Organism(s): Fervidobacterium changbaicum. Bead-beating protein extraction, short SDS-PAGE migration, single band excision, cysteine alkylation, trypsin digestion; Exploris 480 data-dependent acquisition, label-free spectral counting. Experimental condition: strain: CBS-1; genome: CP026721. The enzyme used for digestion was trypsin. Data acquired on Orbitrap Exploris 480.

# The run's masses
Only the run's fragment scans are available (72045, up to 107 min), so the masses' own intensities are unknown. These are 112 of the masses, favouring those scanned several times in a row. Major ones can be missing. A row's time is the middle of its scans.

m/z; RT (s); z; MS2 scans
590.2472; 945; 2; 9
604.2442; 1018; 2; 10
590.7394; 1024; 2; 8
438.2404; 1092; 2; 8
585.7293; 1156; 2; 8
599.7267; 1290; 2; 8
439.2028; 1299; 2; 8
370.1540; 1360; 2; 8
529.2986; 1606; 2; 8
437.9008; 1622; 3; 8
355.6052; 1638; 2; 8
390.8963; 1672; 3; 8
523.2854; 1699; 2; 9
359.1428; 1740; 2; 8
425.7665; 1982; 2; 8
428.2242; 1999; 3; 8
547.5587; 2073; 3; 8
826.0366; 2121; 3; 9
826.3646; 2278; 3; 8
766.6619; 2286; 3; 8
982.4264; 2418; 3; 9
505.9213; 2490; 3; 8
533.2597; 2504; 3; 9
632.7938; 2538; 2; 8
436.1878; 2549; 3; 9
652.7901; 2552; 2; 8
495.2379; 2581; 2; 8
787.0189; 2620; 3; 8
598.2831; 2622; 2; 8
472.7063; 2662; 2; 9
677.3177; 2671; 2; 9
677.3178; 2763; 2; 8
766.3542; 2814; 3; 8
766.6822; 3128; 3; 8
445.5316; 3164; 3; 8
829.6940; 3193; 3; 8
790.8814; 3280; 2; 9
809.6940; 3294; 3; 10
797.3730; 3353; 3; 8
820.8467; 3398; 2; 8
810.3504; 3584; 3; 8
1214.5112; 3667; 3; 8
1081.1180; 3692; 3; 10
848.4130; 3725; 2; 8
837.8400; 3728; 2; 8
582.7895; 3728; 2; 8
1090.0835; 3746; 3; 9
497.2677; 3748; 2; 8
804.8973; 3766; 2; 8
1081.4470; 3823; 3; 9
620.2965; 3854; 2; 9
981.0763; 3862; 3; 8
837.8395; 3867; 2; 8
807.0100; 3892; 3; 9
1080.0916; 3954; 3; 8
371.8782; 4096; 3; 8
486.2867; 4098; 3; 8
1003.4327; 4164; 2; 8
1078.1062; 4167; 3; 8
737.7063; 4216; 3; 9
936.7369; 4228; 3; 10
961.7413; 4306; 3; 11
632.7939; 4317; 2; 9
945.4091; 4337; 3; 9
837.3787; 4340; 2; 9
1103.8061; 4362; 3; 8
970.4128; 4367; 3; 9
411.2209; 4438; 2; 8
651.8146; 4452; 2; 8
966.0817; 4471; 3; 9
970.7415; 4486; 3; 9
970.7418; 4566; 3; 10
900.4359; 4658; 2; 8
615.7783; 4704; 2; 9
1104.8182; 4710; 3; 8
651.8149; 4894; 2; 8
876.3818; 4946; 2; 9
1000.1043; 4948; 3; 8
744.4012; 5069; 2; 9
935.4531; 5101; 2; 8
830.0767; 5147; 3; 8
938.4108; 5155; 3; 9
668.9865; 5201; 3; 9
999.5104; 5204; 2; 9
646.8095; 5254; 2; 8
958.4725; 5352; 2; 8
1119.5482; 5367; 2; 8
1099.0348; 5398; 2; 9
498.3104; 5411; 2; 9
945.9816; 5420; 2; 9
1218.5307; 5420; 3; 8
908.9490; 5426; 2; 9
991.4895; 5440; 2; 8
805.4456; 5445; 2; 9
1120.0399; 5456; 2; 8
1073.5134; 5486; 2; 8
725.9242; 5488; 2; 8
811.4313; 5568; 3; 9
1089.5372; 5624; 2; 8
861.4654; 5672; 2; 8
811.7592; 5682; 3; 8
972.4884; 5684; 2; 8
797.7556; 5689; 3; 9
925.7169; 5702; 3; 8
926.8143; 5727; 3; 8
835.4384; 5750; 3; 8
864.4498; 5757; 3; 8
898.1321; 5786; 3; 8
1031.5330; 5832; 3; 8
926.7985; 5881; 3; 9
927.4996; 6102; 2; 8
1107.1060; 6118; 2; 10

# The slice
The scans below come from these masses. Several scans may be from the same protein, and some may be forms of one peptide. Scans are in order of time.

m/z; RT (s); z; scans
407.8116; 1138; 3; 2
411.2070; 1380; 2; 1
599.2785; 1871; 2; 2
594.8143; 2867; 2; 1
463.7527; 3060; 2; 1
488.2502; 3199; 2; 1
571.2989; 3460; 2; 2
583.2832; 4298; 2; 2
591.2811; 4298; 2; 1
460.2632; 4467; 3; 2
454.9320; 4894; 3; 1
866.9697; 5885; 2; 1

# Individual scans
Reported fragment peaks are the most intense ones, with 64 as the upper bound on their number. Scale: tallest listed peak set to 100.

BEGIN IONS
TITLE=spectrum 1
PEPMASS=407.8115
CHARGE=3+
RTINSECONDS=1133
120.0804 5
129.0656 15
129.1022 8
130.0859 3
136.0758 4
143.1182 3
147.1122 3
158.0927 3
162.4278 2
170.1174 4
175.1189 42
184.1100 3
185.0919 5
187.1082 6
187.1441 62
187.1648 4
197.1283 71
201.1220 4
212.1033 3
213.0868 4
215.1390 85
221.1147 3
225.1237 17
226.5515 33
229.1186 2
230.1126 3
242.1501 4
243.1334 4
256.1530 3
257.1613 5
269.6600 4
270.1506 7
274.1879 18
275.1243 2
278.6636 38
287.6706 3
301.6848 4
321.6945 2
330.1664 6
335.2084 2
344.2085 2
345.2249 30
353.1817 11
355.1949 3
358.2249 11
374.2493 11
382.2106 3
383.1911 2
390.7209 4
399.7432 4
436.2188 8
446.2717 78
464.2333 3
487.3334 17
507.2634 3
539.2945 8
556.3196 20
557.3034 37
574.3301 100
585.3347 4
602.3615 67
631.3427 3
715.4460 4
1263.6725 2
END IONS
Peak assignments: no ion series assigned
Proposed peptide: none found

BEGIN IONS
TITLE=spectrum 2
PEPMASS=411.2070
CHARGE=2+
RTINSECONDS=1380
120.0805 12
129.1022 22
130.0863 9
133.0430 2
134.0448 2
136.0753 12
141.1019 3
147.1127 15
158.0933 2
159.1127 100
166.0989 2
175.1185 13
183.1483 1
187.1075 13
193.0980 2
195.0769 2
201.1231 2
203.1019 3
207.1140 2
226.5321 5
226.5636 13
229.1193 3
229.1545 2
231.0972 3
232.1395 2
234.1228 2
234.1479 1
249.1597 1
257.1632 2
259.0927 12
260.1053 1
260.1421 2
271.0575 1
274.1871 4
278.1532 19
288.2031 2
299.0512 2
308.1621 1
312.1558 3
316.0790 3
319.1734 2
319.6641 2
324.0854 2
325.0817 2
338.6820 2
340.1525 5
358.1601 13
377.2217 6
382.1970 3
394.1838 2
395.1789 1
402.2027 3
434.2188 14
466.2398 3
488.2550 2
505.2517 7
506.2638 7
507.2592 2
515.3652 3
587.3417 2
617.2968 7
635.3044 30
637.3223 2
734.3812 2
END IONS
Peak assignments: 147.1127 y1 +K | 278.1532 y2 +M | 377.2217 y3 +V | 506.2638 y4 +E | 635.3044 y5 +E | 734.3812 y6 +V | 187.1075 b2 +SV | 129.1022 y1-H2O | 130.0863 y1-NH3 | 260.1421 y2-H2O | 488.2550 y4-H2O | 617.2968 y5-H2O | 159.1127 a2 | 402.2027 p-H2O++ | 201.1231 int(VE-CO) | 229.1193 int(VE) | 231.0972 int(EE-CO) | 259.0927 int(EE) | 340.1525 int(VEE-H2O) | 358.1601 int(VEE)
Proposed peptide: SVEEVMK [very high]

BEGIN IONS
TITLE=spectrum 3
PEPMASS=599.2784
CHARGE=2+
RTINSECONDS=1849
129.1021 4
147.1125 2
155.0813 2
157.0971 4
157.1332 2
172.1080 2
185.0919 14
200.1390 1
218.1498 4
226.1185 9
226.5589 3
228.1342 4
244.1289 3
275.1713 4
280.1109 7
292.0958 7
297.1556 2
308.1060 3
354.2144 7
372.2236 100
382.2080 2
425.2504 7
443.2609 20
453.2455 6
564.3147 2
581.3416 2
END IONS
Peak assignments: 147.1125 y1 +K | 129.1021 y1-H2O | 157.1332 a2
Proposed peptide: ALDEM[Oxidation]LSAM[Oxidation]GK [low]

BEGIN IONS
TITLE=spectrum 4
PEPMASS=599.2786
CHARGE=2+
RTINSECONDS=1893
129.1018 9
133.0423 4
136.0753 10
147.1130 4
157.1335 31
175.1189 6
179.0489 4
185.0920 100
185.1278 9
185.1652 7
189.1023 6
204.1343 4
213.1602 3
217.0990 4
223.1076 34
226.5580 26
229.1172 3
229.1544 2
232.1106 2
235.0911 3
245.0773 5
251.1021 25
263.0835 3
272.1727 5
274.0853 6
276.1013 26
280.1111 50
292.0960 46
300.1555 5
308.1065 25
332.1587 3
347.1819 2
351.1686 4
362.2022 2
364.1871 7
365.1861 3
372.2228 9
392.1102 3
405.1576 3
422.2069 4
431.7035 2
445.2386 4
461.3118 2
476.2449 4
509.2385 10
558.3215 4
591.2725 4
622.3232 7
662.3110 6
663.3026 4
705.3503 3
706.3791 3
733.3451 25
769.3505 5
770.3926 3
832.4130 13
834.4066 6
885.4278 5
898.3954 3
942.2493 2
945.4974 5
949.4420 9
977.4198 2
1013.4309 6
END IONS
Peak assignments: 147.1130 y1 +K | 204.1343 y2 +G | 351.1686 y3 +M[Oxidation] | 422.2069 y4 +A | 509.2385 y5 +S | 622.3232 y6 +L | 898.3954 y8 +EM[Oxidation] | 1013.4309 y9 +D | 185.1278 b2 +AL | 300.1555 b3 +D | 129.1018 y1-H2O | 445.2386 y5-CH4SO | 558.3215 y6-CH4SO | 834.4066 y8-CH4SO | 157.1335 a2
Proposed peptide: ALDEM[Oxidation]LSAM[Oxidation]GK [high]

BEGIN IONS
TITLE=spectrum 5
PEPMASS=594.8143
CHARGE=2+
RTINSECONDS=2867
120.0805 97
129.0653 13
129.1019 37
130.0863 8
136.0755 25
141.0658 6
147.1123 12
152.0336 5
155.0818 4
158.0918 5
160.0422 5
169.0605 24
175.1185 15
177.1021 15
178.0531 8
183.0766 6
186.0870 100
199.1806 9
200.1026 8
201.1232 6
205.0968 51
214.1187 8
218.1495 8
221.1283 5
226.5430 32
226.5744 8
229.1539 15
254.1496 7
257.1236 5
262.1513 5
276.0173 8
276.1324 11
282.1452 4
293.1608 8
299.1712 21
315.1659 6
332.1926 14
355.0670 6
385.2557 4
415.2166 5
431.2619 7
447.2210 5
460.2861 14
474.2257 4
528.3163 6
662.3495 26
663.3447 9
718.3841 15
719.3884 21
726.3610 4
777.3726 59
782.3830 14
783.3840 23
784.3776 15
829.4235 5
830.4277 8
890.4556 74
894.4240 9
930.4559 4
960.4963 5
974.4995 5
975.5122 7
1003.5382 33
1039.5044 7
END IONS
Peak assignments: 175.1185 y1 +R | 460.2861 y4 +TLA | 662.3495 y6 +SD | 777.3726 y7 +D | 890.4556 y8 +L | 1003.5382 y9 +I | 186.0870 b2 +GQ | 299.1712 b3 +I | 169.0605 b2-NH3 | 282.1452 b3-NH3 | 158.0918 a2
Proposed peptide: GQILDSDTLAR [very high]

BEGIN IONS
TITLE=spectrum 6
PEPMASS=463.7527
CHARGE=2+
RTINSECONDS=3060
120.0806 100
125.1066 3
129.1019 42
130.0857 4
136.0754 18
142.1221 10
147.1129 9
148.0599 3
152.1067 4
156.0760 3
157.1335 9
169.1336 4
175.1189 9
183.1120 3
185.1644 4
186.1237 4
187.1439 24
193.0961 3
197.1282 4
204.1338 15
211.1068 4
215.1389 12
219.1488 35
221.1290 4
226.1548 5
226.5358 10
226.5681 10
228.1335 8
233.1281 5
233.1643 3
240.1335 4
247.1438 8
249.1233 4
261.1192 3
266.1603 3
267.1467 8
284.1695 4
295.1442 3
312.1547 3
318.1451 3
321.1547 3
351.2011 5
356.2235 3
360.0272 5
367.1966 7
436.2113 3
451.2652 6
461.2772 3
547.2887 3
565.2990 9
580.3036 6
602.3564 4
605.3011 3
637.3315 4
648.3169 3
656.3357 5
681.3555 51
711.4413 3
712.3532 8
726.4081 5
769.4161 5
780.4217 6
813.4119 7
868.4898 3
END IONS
Peak assignments: 147.1129 y1 +K | 204.1338 y2 +G | 367.1966 y3 +Y | 565.2990 y5 +TP | 813.4119 y7 +TF | 215.1389 b2 +LT | 129.1019 y1-H2O | 130.0857 y1-NH3 | 186.1237 y2-H2O | 547.2887 y5-H2O | 197.1282 b2-H2O | 187.1439 a2 | 318.1451 int(PYG) | 120.0806 imm F | 136.0754 imm Y
Proposed peptide: LTFTPYGK [very high]

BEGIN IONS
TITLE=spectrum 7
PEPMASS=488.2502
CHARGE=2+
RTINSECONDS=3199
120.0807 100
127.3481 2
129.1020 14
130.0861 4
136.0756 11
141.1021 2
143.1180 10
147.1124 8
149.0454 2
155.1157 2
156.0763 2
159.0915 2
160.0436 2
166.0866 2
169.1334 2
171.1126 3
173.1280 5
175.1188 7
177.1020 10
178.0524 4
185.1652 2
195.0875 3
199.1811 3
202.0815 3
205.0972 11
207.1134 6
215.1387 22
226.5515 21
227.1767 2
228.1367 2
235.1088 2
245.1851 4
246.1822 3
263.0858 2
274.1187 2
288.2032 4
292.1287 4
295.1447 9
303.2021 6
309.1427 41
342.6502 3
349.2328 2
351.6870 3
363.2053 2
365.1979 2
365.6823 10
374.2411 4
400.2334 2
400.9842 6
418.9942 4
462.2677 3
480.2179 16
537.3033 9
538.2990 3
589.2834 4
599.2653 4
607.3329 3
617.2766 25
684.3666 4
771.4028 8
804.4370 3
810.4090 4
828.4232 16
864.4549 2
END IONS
Peak assignments: 147.1124 y1 +K | 246.1822 y2 +V | 303.2021 y3 +G | 374.2411 y4 +A | 537.3033 y5 +Y | 684.3666 y6 +F | 771.4028 y7 +S | 828.4232 y8 +G | 205.0972 b2 +FG | 292.1287 b3 +S | 129.1020 y1-H2O | 130.0861 y1-NH3 | 810.4090 y8-H2O | 274.1187 b3-H2O | 177.1020 a2 | 207.1134 int(SF-CO) | 235.1088 int(SF) | 120.0807 imm F | 136.0756 imm Y
Proposed peptide: FGSFYAGVK [very high]

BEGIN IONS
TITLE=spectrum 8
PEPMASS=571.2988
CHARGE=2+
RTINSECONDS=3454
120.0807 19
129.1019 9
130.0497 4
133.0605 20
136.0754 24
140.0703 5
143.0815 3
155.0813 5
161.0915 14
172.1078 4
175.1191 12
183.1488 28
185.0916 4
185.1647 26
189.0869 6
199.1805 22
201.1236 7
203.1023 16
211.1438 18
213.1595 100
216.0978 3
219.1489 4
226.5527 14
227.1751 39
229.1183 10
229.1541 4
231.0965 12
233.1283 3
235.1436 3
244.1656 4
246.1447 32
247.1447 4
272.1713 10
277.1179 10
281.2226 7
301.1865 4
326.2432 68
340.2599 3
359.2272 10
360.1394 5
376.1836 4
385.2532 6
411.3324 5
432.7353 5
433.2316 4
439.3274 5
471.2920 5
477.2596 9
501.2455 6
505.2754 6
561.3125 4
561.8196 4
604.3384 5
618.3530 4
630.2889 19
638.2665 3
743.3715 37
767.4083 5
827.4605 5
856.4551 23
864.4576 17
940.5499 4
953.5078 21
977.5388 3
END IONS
Peak assignments: 175.1191 y1 +R | 501.2455 y3 +YY | 630.2889 y4 +E | 743.3715 y5 +I | 856.4551 y6 +L | 953.5078 y7 +P | 477.2596 y7++ | 189.0869 b2 +TS | 161.0915 a2 | 136.0754 imm Y
Proposed peptide: TSPLIEYYR [very high]
Likely co-fragmented peptide: QALDIQGLGPK, 2+, precursor 570.32. Ions: 244.1656 y2 | 301.1865 y3 | 471.2920 y5 | 827.4605 y8 | 940.5499 y9

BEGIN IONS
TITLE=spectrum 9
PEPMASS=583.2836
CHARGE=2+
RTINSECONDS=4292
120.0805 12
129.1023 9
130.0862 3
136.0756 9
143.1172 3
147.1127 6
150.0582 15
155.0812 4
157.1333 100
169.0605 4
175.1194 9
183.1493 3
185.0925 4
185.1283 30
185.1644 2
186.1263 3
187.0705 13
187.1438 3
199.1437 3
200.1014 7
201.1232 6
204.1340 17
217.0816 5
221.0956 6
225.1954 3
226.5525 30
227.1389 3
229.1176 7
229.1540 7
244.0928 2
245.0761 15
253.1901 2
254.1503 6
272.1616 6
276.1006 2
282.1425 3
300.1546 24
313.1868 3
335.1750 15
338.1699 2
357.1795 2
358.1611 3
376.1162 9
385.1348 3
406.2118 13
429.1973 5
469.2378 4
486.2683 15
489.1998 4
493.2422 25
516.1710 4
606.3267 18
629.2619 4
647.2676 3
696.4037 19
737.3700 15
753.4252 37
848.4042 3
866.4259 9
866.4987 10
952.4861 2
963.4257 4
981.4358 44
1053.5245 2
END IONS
Against scan 4, the neutral mass is about 31.99 Da lighter. Shared peaks include scan 4's b2, b3, y1 and y2. Moved by the same mass: scan 4's y9 to 981.4358.
Peak assignments: 147.1127 y1 +K | 204.1340 y2 +G | 335.1750 y3 +M | 406.2118 y4 +A | 493.2422 y5 +S | 606.3267 y6 +L | 737.3700 y7 +M | 981.4358 y9 +DE | 185.1283 b2 +AL | 300.1546 b3 +D | 429.1973 b4 +E | 129.1023 y1-H2O | 130.0862 y1-NH3 | 848.4042 y8-H2O | 963.4257 y9-H2O | 282.1425 b3-H2O | 157.1333 a2 | 272.1616 a3 | 201.1232 int(LS) | 217.0816 int(DE-CO) | 229.1176 int(LD) | 245.0761 int(DE) | 358.1611 int(LDE) | 376.1162 int(DEM) | 489.1998 int(LDEM)
Proposed peptide: ALDEMLSAMGK [very high]

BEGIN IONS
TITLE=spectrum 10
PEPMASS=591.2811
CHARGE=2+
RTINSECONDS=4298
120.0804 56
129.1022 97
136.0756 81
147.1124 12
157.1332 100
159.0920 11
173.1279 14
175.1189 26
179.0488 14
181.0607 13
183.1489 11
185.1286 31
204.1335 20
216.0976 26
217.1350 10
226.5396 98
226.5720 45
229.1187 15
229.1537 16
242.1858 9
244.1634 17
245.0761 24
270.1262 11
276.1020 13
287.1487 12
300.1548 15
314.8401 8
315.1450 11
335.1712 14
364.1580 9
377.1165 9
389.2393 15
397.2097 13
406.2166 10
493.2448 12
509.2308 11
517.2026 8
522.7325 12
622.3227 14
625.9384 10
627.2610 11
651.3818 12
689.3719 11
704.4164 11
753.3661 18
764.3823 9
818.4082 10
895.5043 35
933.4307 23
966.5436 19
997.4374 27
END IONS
Against scan 4, this peptide measures about 15.99 Da lighter. Shared peaks include that scan's b2, b3, y1 and y2. Shifted by that mass: that scan's y3 to 335.1712, y4 to 406.2166, y5 to 493.2448, y9 to 997.4374.
Peak assignments: 147.1124 y1 +K | 204.1335 y2 +G | 335.1712 y3 +M | 406.2166 y4 +A | 493.2448 y5 +S | 753.3661 y7 +M[Oxidation]L | 997.4374 y9 +DE | 185.1286 b2 +AL | 300.1548 b3 +D | 129.1022 y1-H2O | 818.4082 y8-CH4SO | 933.4307 y9-CH4SO | 157.1332 a2
Proposed peptide: ALDEM[Oxidation]LSAMGK [high]; alternatively ALDEMLSAM[Oxidation]GK [very low]

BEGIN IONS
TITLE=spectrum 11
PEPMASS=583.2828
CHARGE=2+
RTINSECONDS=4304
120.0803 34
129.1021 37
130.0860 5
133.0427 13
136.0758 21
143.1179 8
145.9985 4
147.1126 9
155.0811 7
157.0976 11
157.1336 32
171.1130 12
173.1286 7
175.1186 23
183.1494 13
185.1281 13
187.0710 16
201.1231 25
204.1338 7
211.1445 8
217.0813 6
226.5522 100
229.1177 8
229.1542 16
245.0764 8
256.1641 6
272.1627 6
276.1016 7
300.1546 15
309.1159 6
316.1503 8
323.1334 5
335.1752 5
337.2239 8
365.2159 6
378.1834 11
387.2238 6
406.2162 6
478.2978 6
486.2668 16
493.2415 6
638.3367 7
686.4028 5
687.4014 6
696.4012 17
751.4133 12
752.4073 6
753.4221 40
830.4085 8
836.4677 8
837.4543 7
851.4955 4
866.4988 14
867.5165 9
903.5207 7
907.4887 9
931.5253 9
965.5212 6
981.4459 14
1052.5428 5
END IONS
The same precursor as scan 9 and at about the same time. Recurring here: scan 9's b2, b3, y1, y2, y3, y4, y5 and y9.
Peak assignments: 147.1126 y1 +K | 204.1338 y2 +G | 335.1752 y3 +M | 406.2162 y4 +A | 493.2415 y5 +S | 981.4459 y9 | 185.1281 b2 +AL | 300.1546 b3 +D | 129.1021 y1-H2O | 130.0860 y1-NH3 | 157.1336 a2 | 272.1627 a3
Proposed peptide: ALDEMLSAMGK [very high]

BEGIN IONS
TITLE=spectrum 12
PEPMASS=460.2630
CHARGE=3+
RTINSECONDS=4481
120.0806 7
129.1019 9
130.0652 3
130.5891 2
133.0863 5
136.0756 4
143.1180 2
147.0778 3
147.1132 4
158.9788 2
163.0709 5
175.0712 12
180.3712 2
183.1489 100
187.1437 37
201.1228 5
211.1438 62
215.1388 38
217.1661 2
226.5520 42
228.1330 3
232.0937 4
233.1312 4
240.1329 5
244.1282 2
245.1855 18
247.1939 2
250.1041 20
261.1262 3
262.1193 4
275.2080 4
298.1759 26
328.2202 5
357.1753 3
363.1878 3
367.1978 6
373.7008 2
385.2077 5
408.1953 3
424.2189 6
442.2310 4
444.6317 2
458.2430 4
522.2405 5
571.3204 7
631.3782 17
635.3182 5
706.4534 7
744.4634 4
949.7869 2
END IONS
Peak assignments: 147.1132 y1 +K | 275.2080 y2 +K | 631.3782 y6 | 744.4634 y7 +L | 261.1262 b2 +M[Oxidation]L | 408.1953 b3 +F | 522.2405 b4 +N | 635.3182 b5 +I | 129.1019 y1-H2O | 458.2430 b4-CH4SO | 571.3204 b5-CH4SO | 233.1312 a2 | 120.0806 imm F
Proposed peptide: M[Oxidation]LFNILGGIEKK [high]

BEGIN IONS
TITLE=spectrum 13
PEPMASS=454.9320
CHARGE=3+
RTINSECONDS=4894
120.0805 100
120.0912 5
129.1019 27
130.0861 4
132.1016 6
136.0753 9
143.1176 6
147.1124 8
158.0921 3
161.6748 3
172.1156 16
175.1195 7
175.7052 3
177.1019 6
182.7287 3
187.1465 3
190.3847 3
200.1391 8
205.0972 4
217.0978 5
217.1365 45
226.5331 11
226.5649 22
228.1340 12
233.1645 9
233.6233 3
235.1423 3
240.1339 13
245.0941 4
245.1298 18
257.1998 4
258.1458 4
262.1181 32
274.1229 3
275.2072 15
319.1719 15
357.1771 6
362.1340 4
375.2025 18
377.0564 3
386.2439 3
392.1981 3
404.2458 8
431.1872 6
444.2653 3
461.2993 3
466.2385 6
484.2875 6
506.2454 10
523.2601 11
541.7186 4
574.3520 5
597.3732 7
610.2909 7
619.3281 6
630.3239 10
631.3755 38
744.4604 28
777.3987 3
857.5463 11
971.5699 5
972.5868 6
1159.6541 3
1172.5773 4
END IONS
Against scan 12, this peptide measures about 15.99 Da lighter. Shared peaks include scan 12's y1, y2, y6 and y7. Moved by the same mass: that scan's b2 to 245.1298, b3 to 392.1981, b4 to 506.2454, b5 to 619.3281.
Peak assignments: 147.1124 y1 +K | 275.2072 y2 +K | 404.2458 y3 +E | 574.3520 y5 +GI | 631.3755 y6 +G | 744.4604 y7 +L | 857.5463 y8 +I | 971.5699 y9 +N | 245.1298 b2 +ML | 392.1981 b3 +F | 506.2454 b4 +N | 619.3281 b5 +I | 129.1019 y1-H2O | 130.0861 y1-NH3 | 386.2439 y3-H2O | 217.1365 a2 | 200.1391 int(NI-CO) | 228.1340 int(NI) | 240.1339 int(EK-H2O) | 258.1458 int(EK) | 262.1181 int(FN) | 357.1771 int(GGIE) | 375.2025 int(LFN) | 120.0805 imm F
Proposed peptide: MLFNILGGIEKK [very high]

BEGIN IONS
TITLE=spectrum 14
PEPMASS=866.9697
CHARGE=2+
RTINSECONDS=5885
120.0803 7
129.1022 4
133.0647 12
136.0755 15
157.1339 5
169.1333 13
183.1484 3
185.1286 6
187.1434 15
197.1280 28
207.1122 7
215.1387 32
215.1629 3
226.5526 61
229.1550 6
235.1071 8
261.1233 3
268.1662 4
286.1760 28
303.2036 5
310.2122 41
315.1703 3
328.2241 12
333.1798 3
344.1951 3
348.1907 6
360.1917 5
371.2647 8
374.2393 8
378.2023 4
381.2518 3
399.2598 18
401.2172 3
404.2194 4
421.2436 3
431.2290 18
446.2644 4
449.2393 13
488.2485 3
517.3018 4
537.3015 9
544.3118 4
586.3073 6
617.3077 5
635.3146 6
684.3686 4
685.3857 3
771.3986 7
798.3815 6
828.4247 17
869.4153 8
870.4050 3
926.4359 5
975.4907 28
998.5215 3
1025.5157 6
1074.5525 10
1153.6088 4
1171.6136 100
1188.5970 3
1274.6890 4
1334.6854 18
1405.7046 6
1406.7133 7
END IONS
Against scan 7, the neutral mass is about 757.44 Da heavier. Shared peaks include that scan's y3, y4, y5, y6, y7 and y8.
Peak assignments: 303.2036 y3 +GVK | 374.2393 y4 +A | 537.3015 y5 +Y | 684.3686 y6 +F | 771.3986 y7 +S | 828.4247 y8 +G | 975.4907 y9 +F | 488.2485 y9++ | 1074.5525 y10 +V | 1171.6136 y11 +P | 586.3073 y11++ | 1334.6854 y12 +Y | 1405.7046 y13 +A | 215.1387 b2 +IT | 328.2241 b3 +I | 399.2598 b4 +A | 129.1022 y1-H2O | 229.1550 y2-NH3 | 286.1760 y3-NH3 | 1153.6088 y11-H2O | 197.1280 b2-H2O | 310.2122 b3-H2O | 381.2518 b4-H2O | 544.3118 b5-H2O | 187.1434 a2 | 371.2647 a4 | 157.1339 int(IA-CO) | 185.1286 int(IA) | 207.1122 int(AY-CO) | 235.1071 int(AY) | 261.1233 int(YP) | 344.1951 int(PVF) | 348.1907 int(IAY) | 360.1917 int(YPV) | 401.2172 int(PVFG) | 431.2290 int(AYPV) | 449.2393 int(TIAY) | 635.3146 int(PVFGSF) | 120.0803 imm F | 136.0755 imm Y | 1406.7133 y13 isotope
Proposed peptide: ITIAYPVFGSFYAGVK [high]; alternatively LTIAYPVFGSFYAGVK [very low]

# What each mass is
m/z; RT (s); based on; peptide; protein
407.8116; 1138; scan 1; not assigned; -
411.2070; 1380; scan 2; SVEEVMK; adk
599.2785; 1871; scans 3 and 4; ALDEM[Oxidation]LSAM[Oxidation]GK; adk
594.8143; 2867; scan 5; GQILDSDTLAR; Uncharacterized protein (A0ABX5QQC9)
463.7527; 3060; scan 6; LTFTPYGK; Uncharacterized protein (A0ABX5QQC9)
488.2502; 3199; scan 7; FGSFYAGVK; Uncharacterized protein (A0ABX5QQC9)
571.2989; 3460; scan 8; TSPLIEYYR; adk
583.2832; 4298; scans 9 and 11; ALDEMLSAMGK; adk
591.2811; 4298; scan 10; ALDEM[Oxidation]LSAMGK (site uncertain); adk
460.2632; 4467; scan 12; M[Oxidation]LFNILGGIEKK; adk
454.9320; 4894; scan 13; MLFNILGGIEKK; adk
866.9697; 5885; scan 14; ITIAYPVFGSFYAGVK; Uncharacterized protein (A0ABX5QQC9)

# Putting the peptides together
- Scans 2, 4, 8, 9, 10, 11, 12 and 13: 4 peptides of Adenylate kinase (adk, A0ABX5QRF6). These scans cover residues 95-105, 179-187 and 200-218 of its 218 residues. Scan 3 may belong here too.
- Scans 5, 6, 7 and 14: 4 peptides of Uncharacterized protein (CBS1_01000, A0ABX5QQC9). These scans cover residues 290-297 and 344-370 of its 390 residues.